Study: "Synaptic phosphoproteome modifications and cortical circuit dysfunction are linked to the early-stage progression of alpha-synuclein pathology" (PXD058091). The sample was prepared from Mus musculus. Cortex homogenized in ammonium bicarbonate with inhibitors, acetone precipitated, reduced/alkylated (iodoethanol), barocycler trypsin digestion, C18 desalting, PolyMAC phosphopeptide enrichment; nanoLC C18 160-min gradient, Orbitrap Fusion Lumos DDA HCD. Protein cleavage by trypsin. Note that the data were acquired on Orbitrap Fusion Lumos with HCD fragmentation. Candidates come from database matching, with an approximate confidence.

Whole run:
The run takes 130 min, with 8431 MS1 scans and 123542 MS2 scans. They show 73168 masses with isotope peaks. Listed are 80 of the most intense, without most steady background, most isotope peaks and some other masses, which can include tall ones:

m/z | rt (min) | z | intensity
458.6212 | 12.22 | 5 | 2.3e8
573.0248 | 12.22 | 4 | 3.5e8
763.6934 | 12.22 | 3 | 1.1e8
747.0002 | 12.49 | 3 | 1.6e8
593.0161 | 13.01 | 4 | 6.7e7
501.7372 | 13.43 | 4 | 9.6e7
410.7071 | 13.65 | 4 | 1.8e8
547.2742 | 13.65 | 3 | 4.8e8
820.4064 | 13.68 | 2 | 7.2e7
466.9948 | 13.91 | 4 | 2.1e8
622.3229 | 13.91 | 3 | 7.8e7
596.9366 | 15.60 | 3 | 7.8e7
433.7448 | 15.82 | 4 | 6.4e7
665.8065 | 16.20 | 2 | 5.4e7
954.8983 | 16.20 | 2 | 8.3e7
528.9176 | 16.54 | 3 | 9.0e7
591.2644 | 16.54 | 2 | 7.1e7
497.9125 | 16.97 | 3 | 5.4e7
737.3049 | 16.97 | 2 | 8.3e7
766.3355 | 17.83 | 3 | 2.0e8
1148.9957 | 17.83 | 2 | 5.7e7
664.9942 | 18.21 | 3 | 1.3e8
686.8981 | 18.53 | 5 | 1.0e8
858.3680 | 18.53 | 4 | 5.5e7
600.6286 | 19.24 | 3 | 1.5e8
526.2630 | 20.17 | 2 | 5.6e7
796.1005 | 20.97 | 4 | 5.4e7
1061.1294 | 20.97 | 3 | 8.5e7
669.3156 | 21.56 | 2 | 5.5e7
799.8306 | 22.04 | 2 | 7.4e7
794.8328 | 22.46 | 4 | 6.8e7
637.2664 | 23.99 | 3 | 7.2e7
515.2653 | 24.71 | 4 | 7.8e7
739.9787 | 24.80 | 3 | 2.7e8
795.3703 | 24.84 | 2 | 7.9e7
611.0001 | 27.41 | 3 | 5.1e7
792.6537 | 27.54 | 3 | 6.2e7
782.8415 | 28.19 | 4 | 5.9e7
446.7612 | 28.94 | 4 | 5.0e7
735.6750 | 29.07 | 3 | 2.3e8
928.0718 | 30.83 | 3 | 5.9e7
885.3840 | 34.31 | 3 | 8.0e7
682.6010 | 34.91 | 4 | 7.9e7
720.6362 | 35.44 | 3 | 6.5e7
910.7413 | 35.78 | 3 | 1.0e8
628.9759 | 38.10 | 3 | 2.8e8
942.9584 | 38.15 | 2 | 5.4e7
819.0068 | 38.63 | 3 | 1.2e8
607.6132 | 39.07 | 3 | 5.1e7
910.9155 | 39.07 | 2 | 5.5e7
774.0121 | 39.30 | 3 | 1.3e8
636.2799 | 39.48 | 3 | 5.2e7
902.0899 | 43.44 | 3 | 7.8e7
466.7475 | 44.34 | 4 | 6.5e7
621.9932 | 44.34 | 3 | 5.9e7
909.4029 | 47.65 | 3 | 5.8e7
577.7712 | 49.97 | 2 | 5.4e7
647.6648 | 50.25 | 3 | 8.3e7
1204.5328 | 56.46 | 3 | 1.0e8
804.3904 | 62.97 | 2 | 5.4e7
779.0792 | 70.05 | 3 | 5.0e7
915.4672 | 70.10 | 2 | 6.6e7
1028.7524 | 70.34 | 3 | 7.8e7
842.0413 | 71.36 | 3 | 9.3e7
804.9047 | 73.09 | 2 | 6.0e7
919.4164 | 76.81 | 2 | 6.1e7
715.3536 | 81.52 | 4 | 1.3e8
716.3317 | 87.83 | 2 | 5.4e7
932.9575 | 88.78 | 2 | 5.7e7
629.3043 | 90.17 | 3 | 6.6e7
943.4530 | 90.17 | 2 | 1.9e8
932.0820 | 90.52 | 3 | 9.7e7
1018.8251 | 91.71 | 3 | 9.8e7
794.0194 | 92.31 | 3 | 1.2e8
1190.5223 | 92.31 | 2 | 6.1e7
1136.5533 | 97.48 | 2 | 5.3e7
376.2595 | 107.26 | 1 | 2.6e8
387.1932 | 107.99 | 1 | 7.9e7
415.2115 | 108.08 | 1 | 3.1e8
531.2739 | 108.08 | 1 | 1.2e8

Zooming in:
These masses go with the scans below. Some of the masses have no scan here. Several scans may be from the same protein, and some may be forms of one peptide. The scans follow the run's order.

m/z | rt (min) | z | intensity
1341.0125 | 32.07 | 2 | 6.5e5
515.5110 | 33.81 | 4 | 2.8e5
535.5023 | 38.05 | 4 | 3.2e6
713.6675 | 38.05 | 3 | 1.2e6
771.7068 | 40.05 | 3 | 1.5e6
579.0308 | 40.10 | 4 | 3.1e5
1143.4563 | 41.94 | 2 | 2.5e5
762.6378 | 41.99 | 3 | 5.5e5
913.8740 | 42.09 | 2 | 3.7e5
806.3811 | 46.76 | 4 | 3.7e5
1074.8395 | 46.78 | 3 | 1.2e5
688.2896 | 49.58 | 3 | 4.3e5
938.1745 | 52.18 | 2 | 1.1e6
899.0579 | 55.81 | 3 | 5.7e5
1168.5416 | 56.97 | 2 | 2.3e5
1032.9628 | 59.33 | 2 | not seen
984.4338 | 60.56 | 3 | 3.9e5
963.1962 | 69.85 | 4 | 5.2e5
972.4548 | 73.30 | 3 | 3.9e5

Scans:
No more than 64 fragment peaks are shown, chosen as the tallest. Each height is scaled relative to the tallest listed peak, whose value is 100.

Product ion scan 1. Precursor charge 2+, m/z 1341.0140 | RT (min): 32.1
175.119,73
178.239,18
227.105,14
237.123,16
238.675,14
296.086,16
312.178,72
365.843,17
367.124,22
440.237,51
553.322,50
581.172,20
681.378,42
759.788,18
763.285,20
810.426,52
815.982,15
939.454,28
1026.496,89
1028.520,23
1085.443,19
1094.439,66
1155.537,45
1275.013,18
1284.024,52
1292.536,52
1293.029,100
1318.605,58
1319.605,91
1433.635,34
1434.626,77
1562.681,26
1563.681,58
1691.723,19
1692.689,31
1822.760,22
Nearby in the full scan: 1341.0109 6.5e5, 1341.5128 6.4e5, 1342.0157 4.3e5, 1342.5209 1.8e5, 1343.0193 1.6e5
Possible sequences:
1. YTDQS[+79.9663]GEEEEDYESEEQLQHR, toss-up
2. YT[+79.9663]DQSGEEEEDYESEEQLQHR, toss-up
Fragment assignments for the first candidate:
175.12  y1 +R
312.18  y2 +H
440.24  y3 +Q
553.32  y4 +L
681.38  y5 +Q
810.43  y6 +E
939.45  y7 +E
1026.50  y8 +S
1155.54  y9 +E
1318.61  y10 +Y
1433.64  y11 +D
1562.68  y12 +E
1691.72  y13 +E
763.29  b7-H3PO4
237.12  a2
1319.61  y10 iso1

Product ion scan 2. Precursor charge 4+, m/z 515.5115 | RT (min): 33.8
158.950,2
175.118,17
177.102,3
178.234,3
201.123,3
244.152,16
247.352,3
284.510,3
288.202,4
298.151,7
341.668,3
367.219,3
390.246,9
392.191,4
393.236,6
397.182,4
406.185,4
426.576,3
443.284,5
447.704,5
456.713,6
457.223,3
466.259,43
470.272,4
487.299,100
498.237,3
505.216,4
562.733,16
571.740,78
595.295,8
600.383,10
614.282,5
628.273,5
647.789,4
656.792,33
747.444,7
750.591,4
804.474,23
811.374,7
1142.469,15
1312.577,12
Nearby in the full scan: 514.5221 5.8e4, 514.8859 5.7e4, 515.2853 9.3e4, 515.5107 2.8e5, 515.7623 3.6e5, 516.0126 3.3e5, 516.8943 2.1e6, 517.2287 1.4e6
Possible sequences:
1. RVHSDSETDDIGFIPSKR, near certain
Fragment assignments:
175.12  y1 +R
390.25  y3 +SK
487.30  y4 +P
244.15  y4²⁺
600.38  y5 +I
804.47  y7 +GF
393.24  b3 +RVH
595.30  b5 +SD
298.15  b5²⁺
341.67  b6²⁺ +S
811.37  b7 +E
406.19  b7²⁺
456.71  b8²⁺ +T
1142.47  b10 +DD
571.74  b10²⁺
1312.58  b12 +IG
656.79  b12²⁺
470.27  y4-NH3
397.18  b7-H2O²⁺
447.70  b8-H2O²⁺
505.22  b9-H2O²⁺
562.73  b10-H2O²⁺
647.79  b12-H2O²⁺

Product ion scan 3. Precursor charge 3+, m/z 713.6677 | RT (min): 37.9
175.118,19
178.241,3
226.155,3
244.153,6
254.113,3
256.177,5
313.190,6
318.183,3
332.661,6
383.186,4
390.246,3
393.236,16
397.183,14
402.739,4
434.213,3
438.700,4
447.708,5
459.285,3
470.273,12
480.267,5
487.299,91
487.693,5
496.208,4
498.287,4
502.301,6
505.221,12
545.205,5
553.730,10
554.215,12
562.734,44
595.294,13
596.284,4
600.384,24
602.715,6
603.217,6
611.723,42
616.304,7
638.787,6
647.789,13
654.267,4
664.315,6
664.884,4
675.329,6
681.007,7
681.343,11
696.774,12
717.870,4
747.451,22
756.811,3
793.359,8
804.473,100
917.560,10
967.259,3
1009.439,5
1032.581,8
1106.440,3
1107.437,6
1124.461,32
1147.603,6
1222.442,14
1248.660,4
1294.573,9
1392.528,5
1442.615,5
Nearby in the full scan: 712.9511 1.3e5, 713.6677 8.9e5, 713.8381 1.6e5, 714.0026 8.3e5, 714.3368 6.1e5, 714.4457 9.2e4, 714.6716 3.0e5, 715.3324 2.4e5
Relative to scan 2, the neutral mass is about 79.96 Da heavier. The peaks in common include scan 2's b3, b5, y1, y3, y4, y4²⁺, y5 and y7. Shifted by that mass, divided by the ion's charge: that scan's b10 to 1222.44, b10²⁺ to 611.72, b12 to 1392.53, b12²⁺ to 696.77.
Possible sequences:
1. RVHSDS[+79.9663]ETDDIGFIPSKR, near certain
Fragment assignments:
175.12  y1 +R
390.25  y3 +SK
487.30  y4 +P
244.15  y4²⁺
600.38  y5 +I
747.45  y6 +F
804.47  y7 +G
402.74  y7²⁺
917.56  y8 +I
459.29  y8²⁺
1032.58  y9 +D
1147.60  y10 +D
1248.66  y11 +T
256.18  b2 +RV
393.24  b3 +H
480.27  b4 +S
595.29  b5 +D
554.22  b9²⁺
1222.44  b10 +D
611.72  b10²⁺
1392.53  b12 +IG
696.77  b12²⁺
470.27  y4-NH3
664.32  b6-H3PO4
332.66  b6-H3PO4²⁺
793.36  b7-H3PO4
397.18  b7-H3PO4²⁺
447.71  b8-H3PO4²⁺
487.69  b8-H2O²⁺
1009.44  b9-H3PO4
505.22  b9-H3PO4²⁺
545.21  b9-H2O²⁺
1124.46  b10-H3PO4
562.73  b10-H3PO4²⁺
602.72  b10-H2O²⁺
603.22  b10-NH3²⁺
1294.57  b12-H3PO4
647.79  b12-H3PO4²⁺
681.01  precursor-H3PO4³⁺
318.18  internal IGF
681.34  precursor-H3PO4³⁺ iso1

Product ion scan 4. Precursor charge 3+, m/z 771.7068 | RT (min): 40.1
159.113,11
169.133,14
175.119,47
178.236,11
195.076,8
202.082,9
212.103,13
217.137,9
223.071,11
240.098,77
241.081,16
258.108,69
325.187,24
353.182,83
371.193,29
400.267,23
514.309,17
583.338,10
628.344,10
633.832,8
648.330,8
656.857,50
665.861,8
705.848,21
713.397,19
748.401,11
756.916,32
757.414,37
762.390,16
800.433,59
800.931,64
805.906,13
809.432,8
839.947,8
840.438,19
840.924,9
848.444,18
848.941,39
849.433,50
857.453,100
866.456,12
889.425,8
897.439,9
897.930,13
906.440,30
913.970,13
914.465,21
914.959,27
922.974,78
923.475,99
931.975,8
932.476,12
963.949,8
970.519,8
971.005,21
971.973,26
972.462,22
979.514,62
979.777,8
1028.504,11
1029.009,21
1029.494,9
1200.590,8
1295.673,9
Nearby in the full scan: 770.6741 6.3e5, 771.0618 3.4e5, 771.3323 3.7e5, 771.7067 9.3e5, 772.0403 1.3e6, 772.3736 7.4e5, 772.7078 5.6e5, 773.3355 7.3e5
Possible sequences:
1. EQLMNSSLGSGTASLRS[+79.9663]NPKR, likely
2. EQLMNSSLGS[+79.9663]GTASLRSNPKR, long shot
3. EQLMNSSLGSGTAS[+79.9663]LRSNPKR, long shot
4. EQLMNSSLGSGT[+79.9663]ASLRSNPKR, long shot
Fragment assignments for the first candidate:
175.12  y1 +R
400.27  y3 +PK
514.31  y4 +N
705.85  y13²⁺
762.39  y14²⁺ +L
805.91  y15²⁺ +S
906.44  y17²⁺ +NS
971.97  y18²⁺ +M
1028.50  y19²⁺ +L
258.11  b2 +EQ
371.19  b3 +L
583.34  y5-H3PO4
932.48  y7-H2O
628.34  y12-H3PO4²⁺
656.86  y13-H3PO4²⁺
713.40  y14-H3PO4²⁺
756.92  y15-H3PO4²⁺
800.43  y16-H3PO4²⁺
857.45  y17-H3PO4²⁺
897.44  y17-H2O²⁺
897.93  y17-NH3²⁺
922.97  y18-H3PO4²⁺
979.51  y19-H3PO4²⁺
240.10  b2-H2O
241.08  b2-NH3
353.18  b3-H2O
202.08  internal NS
212.10  internal NP
757.41  y15-H3PO4²⁺ iso1
800.93  y16-H3PO4²⁺ iso1
923.48  y18-H3PO4²⁺ iso1
1029.01  y19²⁺ iso1

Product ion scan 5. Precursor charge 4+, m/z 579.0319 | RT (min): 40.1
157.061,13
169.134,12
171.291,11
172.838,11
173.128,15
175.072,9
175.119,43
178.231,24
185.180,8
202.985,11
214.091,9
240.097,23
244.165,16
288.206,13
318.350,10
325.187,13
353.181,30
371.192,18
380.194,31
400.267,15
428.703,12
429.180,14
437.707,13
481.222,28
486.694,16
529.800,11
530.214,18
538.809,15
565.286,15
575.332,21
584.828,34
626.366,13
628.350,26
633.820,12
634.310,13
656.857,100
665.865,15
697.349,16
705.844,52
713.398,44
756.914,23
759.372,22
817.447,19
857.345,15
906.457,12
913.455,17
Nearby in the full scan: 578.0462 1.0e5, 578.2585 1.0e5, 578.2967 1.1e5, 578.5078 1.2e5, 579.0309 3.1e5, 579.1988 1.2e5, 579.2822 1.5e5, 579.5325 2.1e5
Possible sequences:
1. EQLMNSSLGSGT[+79.9663]ASLRSNPKR, long shot
2. EQLMNSSLGSGTASLRS[+79.9663]NPKR, long shot
3. EQLMNSSLGSGTAS[+79.9663]LRSNPKR, long shot
Fragment assignments for the first candidate:
175.12  y1 +R
400.27  y3 +PK
633.82  y11²⁺
705.84  y13²⁺ +GS
371.19  b3 +EQL
584.83  y11-H3PO4²⁺
628.35  y12-H3PO4²⁺
656.86  y13-H3PO4²⁺
713.40  y14-H3PO4²⁺
756.91  y15-H3PO4²⁺
240.10  b2-H2O
353.18  b3-H2O
157.06  internal SS-H2O
175.07  internal SS

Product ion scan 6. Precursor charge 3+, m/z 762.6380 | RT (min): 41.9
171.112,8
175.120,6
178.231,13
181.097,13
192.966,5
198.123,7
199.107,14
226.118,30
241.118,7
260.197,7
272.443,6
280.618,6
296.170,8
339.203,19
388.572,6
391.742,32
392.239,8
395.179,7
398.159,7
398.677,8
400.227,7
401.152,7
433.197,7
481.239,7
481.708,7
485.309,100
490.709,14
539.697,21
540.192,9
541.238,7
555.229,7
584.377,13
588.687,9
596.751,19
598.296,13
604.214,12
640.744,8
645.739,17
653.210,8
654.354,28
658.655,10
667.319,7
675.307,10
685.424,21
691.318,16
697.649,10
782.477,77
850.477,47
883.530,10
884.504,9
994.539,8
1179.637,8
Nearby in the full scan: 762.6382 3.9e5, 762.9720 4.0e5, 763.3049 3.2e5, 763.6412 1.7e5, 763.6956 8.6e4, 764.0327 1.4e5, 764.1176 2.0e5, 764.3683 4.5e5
Possible sequences:
1. KRDS[+79.9663]ES[+79.9663]ES[+79.9663]DETPTVPQLK, very likely
Fragment assignments:
260.20  y2 +LK
485.31  y4 +PQ
584.38  y5 +V
685.42  y6 +T
782.48  y7 +P
391.74  y7²⁺
883.53  y8 +T
400.23  b3 +KRD
598.30  b5-H3PO4
588.69  b9-H3PO4²⁺
653.21  b10-H3PO4²⁺
339.20  internal PQL

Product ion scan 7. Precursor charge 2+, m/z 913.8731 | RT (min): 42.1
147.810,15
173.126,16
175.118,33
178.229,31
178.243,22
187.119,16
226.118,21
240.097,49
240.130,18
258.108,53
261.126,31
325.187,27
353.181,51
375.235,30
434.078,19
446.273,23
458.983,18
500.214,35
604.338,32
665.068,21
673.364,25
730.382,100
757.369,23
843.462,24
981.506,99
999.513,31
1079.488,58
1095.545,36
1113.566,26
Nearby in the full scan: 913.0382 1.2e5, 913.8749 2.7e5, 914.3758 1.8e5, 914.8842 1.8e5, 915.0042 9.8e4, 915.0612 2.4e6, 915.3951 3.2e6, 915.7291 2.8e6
Possible sequences:
1. EQLM[+15.9949]NS[+79.9663]SLGS[+79.9663]GTASLR, toss-up
2. EQLM[+15.9949]NSS[+79.9663]LGS[+79.9663]GTASLR, toss-up
Fragment assignments for the first candidate:
175.12  y1 +R
375.24  y3 +SL
446.27  y4 +A
604.34  y6 +GT
258.11  b2 +EQ
673.36  y7-H3PO4
730.38  y8-H3PO4
843.46  y9-H3PO4
240.10  b2-H2O
353.18  b3-H2O
500.21  b4-H2O
261.13  internal LM[+15.9949]

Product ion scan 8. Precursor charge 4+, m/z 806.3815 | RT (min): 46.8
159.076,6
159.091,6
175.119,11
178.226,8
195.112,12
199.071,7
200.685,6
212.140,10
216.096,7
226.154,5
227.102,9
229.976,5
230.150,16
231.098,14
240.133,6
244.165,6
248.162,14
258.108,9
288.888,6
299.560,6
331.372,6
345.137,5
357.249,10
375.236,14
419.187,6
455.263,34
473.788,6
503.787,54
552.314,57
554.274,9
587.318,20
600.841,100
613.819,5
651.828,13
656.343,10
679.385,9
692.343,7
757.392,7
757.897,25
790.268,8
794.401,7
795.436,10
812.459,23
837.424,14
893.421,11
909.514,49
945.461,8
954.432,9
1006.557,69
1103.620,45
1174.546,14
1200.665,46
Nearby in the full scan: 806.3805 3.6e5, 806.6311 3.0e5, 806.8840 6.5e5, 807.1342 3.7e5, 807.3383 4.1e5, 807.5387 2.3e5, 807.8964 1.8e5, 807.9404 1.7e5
Possible sequences:
1. TKS[+79.9663]KGS[+79.9663]LEITESQSADAEPPPPPKPDLSR, long shot
2. T[+79.9663]KS[+79.9663]KGSLEITESQSADAEPPPPPKPDLSR, long shot
3. TKSKGS[+79.9663]LEIT[+79.9663]ESQSADAEPPPPPKPDLSR, long shot
4. TKS[+79.9663]KGSLEIT[+79.9663]ESQSADAEPPPPPKPDLSR, long shot
Fragment assignments for the first candidate:
175.12  y1 +R
375.24  y3 +LS
587.32  y5 +PD
812.46  y7 +PK
909.51  y8 +P
455.26  y8²⁺
1006.56  y9 +P
503.79  y9²⁺
1103.62  y10 +P
552.31  y10²⁺
1200.67  y11 +P
600.84  y11²⁺
837.42  y16²⁺
230.15  b2 +TK
795.44  y7-NH3
212.14  b2-H2O
893.42  b8-H3PO4
554.27  b10-H3PO4²⁺
159.08  internal SA
195.11  internal PP
216.10  internal SQ
226.15  internal PK
227.10  internal EP
231.10  internal TE
258.11  internal ADA

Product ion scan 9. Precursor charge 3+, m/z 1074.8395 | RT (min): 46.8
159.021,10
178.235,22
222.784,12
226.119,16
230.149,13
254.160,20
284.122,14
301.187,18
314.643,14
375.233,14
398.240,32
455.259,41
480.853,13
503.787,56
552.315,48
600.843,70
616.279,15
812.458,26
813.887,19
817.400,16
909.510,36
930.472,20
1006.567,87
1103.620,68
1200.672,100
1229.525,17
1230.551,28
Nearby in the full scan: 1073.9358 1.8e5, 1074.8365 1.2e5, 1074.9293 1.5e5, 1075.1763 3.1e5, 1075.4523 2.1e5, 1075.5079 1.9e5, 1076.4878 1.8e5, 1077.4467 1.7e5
Possible sequences:
1. TKS[+79.9663]KGSLEITESQS[+79.9663]ADAEPPPPPKPDLSR, long shot
2. TKS[+79.9663]KGSLEITES[+79.9663]QSADAEPPPPPKPDLSR, long shot
3. TKSKGS[+79.9663]LEITESQS[+79.9663]ADAEPPPPPKPDLSR, long shot
4. TKSKGS[+79.9663]LEITES[+79.9663]QSADAEPPPPPKPDLSR, long shot
Fragment assignments for the first candidate:
375.23  y3 +LSR
812.46  y7
909.51  y8 +P
455.26  y8²⁺
1006.57  y9 +P
503.79  y9²⁺
1103.62  y10 +P
552.32  y10²⁺
1200.67  y11 +P
600.84  y11²⁺
230.15  b2 +TK

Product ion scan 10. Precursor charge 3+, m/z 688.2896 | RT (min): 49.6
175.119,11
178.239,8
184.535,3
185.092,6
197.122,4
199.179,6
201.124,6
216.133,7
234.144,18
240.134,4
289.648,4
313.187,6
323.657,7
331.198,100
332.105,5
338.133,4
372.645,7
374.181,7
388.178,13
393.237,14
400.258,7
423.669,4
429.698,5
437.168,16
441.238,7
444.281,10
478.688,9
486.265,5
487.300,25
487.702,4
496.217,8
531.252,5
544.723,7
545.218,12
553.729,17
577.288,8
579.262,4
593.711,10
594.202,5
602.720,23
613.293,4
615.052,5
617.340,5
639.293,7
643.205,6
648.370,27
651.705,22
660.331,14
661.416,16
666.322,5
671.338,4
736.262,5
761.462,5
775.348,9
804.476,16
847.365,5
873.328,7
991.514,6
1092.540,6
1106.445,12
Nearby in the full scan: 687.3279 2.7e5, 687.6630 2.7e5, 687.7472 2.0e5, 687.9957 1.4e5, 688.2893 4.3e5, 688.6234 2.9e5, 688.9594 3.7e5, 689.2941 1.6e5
Possible sequences:
1. RVHS[+79.9663]DS[+79.9663]ETDDIGFIPSK, near certain
Fragment assignments:
234.14  y2 +SK
331.20  y3 +P
444.28  y4 +I
648.37  y6 +GF
761.46  y7 +I
991.51  y9 +DD
1092.54  y10 +T
393.24  b3 +RVH
197.12  b3²⁺
338.13  b5²⁺ +S[+79.9663]D
594.20  b9²⁺
651.71  b10²⁺ +D
216.13  y2-H2O
313.19  y3-H2O
577.29  b5-H3PO4
372.65  b6-H3PO4²⁺
873.33  b7-H3PO4
437.17  b7-H3PO4²⁺
602.72  b10-H3PO4²⁺
643.21  b10-NH3²⁺
185.09  internal PS

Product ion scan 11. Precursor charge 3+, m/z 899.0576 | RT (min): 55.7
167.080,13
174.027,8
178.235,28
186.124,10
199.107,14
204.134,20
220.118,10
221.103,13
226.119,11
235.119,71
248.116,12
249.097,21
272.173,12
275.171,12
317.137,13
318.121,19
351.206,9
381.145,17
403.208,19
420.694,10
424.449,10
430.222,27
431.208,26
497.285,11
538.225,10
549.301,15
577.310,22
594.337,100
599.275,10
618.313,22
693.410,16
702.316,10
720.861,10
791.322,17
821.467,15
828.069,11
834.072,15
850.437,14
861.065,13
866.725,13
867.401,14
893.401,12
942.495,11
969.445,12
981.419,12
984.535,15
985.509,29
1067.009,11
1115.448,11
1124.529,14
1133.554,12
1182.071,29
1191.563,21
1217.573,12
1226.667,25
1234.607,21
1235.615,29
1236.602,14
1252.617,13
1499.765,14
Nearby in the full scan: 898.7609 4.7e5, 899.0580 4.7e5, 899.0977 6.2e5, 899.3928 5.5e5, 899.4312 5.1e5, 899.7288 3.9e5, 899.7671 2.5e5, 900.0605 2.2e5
Possible sequences:
1. HPSYRS[+79.9663]EPS[+79.9663]LEPESFRSPTFGK, long shot
2. HPS[+79.9663]YRS[+79.9663]EPSLEPESFRSPTFGK, long shot
3. HPSY[+79.9663]RSEPSLEPESFRS[+79.9663]PTFGK, long shot
4. HPS[+79.9663]YRSEPS[+79.9663]LEPESFRSPTFGK, long shot
Fragment assignments for the first candidate:
204.13  y2 +GK
351.21  y3 +F
549.30  y5 +PT
1252.62  y11
235.12  b2 +HP
186.12  y2-H2O
1234.61  y11-H2O
1235.62  y11-NH3
981.42  b16-H3PO4²⁺

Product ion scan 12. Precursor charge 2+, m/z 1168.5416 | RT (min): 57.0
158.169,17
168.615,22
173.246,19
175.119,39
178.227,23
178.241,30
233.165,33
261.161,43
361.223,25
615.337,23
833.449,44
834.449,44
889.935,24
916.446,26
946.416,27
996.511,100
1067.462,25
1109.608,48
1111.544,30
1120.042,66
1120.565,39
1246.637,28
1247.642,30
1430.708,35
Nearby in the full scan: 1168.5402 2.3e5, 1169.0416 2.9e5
Possible sequences:
1. FIEAGQYNS[+79.9663]HLYGTSVQSVR, toss-up
2. FIEAGQY[+79.9663]NSHLYGTSVQSVR, toss-up
Fragment assignments for the first candidate:
175.12  y1 +R
361.22  y3 +SV
833.45  y8
996.51  y9 +Y
1109.61  y10 +L
1246.64  y11 +H
261.16  b2 +FI
233.17  a2
834.45  y8 iso1
1247.64  y11 iso1

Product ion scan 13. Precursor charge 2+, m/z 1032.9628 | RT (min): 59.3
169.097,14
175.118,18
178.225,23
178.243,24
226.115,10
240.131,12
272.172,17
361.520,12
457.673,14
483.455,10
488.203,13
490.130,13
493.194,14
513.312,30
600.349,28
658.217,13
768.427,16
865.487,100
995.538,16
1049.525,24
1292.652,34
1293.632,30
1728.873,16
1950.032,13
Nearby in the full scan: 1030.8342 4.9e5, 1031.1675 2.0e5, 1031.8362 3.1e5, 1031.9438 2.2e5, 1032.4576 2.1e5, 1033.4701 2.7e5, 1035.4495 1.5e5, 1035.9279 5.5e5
Possible sequences:
1. NSAGGTSVGWDS[+79.9663]PPASPLQR selected as M+1, very likely
Fragment assignments:
175.12  y1 +R
513.31  y4 +PLQ
600.35  y5 +S
768.43  y7 +PA
865.49  y8 +P
488.20  b6
1049.53  y10-H3PO4
1292.65  y12-H3PO4
169.10  internal PA

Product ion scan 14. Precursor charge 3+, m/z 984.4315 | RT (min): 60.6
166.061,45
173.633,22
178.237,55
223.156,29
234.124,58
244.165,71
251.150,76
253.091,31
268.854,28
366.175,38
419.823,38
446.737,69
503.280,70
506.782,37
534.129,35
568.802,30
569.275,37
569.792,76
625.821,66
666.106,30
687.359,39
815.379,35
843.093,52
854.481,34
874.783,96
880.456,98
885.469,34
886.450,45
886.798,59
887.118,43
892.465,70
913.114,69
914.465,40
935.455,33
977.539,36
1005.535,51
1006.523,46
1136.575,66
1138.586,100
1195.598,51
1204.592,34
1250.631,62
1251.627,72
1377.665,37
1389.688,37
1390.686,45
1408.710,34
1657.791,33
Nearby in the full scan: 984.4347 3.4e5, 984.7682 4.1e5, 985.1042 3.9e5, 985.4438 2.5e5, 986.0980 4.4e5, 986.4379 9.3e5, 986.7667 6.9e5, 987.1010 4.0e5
Possible sequences:
1. IHDLREQLMNSSLGS[+79.9663]GT[+79.9663]ASLRS[+79.9663]NPK, long shot
2. IHDLREQLMNSS[+79.9663]LGS[+79.9663]GTAS[+79.9663]LRSNPK, long shot
3. IHDLREQLMNSS[+79.9663]LGS[+79.9663]GTASLRS[+79.9663]NPK, long shot
4. IHDLREQLMNSSLGS[+79.9663]GT[+79.9663]AS[+79.9663]LRSNPK, long shot
Fragment assignments for the first candidate:
244.17  y2 +PK
251.15  b2 +IH
366.18  b3 +D
892.47  b7
446.74  b7²⁺
1005.54  b8 +L
503.28  b8²⁺
1136.58  b9 +M
568.80  b9²⁺
1250.63  b10 +N
625.82  b10²⁺
854.48  y8-H3PO4
223.16  a2
1251.63  b10 iso1

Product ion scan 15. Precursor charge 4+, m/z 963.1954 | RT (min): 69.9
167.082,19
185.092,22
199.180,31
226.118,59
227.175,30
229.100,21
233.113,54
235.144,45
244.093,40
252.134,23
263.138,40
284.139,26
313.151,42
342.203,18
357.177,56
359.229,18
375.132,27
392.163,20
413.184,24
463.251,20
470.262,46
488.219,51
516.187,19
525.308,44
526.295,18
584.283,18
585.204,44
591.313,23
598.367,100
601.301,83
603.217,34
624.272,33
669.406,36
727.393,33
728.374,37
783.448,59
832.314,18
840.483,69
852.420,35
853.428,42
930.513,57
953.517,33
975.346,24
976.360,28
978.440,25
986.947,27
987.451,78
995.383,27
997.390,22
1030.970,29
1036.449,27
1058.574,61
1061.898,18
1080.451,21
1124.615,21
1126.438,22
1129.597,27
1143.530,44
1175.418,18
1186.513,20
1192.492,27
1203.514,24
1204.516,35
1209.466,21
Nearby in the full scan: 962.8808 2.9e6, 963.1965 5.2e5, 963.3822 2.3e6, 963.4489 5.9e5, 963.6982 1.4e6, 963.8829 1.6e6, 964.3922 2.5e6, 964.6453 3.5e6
Possible sequences:
1. KPSLVSDLPWEGASPQSPSFSGSEDSGS[+79.9663]PKHQNTTK, long shot
2. KPSLVSDLPWEGAS[+79.9663]PQSPSFSGSEDSGSPKHQNTTK, long shot
3. KPSLVSDLPWEGASPQSPSFSGSEDS[+79.9663]GSPKHQNTTK, long shot
4. KPSLVSDLPWEGASPQSPS[+79.9663]FSGSEDSGSPKHQNTTK, long shot
Fragment assignments for the first candidate:
463.25  y4
591.31  y5 +Q
728.37  y6 +H
953.52  y8 +PK
727.39  b7
840.48  b8 +L
624.27  y11-NH3²⁺
986.95  y19-H3PO4²⁺

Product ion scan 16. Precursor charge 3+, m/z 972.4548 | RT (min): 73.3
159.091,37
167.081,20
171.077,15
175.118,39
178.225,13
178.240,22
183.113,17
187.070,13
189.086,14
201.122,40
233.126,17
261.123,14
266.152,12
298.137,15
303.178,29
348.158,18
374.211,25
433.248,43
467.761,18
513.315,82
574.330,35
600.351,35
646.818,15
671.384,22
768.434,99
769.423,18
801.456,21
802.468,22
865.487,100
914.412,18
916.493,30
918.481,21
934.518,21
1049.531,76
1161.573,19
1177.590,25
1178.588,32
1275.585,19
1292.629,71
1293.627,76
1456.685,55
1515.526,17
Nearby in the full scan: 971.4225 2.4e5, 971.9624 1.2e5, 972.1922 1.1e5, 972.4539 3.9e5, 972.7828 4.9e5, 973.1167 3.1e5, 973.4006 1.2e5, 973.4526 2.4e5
Possible sequences:
1. EVSPYFKNSAGGTSVGWDS[+79.9663]PPASPLQR selected as M+1, very likely
Fragment assignments:
175.12  y1 +R
303.18  y2 +Q
513.32  y4 +PL
600.35  y5 +S
671.38  y6 +A
768.43  y7 +P
865.49  y8 +P
433.25  y8²⁺
934.52  y9-H3PO4
467.76  y9-H3PO4²⁺
1049.53  y10-H3PO4
1292.63  y12-H3PO4
646.82  y12-H3PO4²⁺
298.14  b3-H2O
201.12  a2
171.08  internal TS-H2O
189.09  internal TS
261.12  internal PY
266.15  internal PPA
348.16  internal SPY
159.09  imm. W
1293.63  y12-H3PO4 iso1

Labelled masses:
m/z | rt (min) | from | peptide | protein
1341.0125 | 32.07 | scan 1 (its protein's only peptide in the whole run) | YTDQS[+79.9663]GEEEEDYESEEQLQHR (site uncertain) | Coq9 (rests on one peptide)
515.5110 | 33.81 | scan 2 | RVHSDSETDDIGFIPSKR | Dlg4
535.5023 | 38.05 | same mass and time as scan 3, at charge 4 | RVHSDS[+79.9663]ETDDIGFIPSKR | Dlg4
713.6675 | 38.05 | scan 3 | RVHSDS[+79.9663]ETDDIGFIPSKR | Dlg4
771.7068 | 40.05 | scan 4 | EQLMNSSLGSGTASLRS[+79.9663]NPKR (site uncertain) | Dlg4
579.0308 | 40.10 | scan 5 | EQLMNSSLGSGT[+79.9663]ASLRSNPKR (site uncertain) | Dlg4
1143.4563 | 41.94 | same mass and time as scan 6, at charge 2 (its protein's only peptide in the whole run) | KRDS[+79.9663]ES[+79.9663]ES[+79.9663]DETPTVPQLK | Dkc1 (rests on one peptide)
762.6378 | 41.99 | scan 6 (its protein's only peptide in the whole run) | KRDS[+79.9663]ES[+79.9663]ES[+79.9663]DETPTVPQLK | Dkc1 (rests on one peptide)
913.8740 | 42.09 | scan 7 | EQLM[+15.9949]NS[+79.9663]SLGS[+79.9663]GTASLR (site uncertain) | Dlg4
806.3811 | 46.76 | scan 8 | TKS[+79.9663]KGS[+79.9663]LEITESQSADAEPPPPPKPDLSR (only a guess) | Zdhhc5, if the peptide is right
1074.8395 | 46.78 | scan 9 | TKS[+79.9663]KGSLEITESQS[+79.9663]ADAEPPPPPKPDLSR (only a guess) | Zdhhc5, if the peptide is right
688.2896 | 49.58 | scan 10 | RVHS[+79.9663]DS[+79.9663]ETDDIGFIPSK | Dlg4
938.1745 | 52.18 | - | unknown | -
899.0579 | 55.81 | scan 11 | HPSYRS[+79.9663]EPS[+79.9663]LEPESFRSPTFGK (only a guess) | Zdhhc5, if the peptide is right
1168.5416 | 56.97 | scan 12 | FIEAGQYNS[+79.9663]HLYGTSVQSVR (site uncertain) | Dlg4
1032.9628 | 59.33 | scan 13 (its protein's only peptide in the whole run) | NSAGGTSVGWDS[+79.9663]PPASPLQR selected as M+1 | Snta1 (rests on one peptide)
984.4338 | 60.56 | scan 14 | IHDLREQLMNSSLGS[+79.9663]GT[+79.9663]ASLRS[+79.9663]NPK (only a guess) | Dlg4, if the peptide is right
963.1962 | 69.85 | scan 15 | KPSLVSDLPWEGASPQSPSFSGSEDSGS[+79.9663]PKHQNTTK (only a guess) | Sntb2, if the peptide is right
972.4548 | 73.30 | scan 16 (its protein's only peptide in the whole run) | EVSPYFKNSAGGTSVGWDS[+79.9663]PPASPLQR selected as M+1 | Snta1 (rests on one peptide)

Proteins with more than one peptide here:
- Scans 2, 3, 4, 5, 7, 10 and 12: 5 peptides of Disks large homolog 4 (Dlg4, Q62108). These scans cover residues 409-429, 475-492 and 598-617 of its 724 residues. Scan 14 may belong here too.
- Scans 13 and 16: 2 peptides of Alpha-1-syntrophin (Snta1, Q61234). These scans cover residues 165-191 of its 503 residues.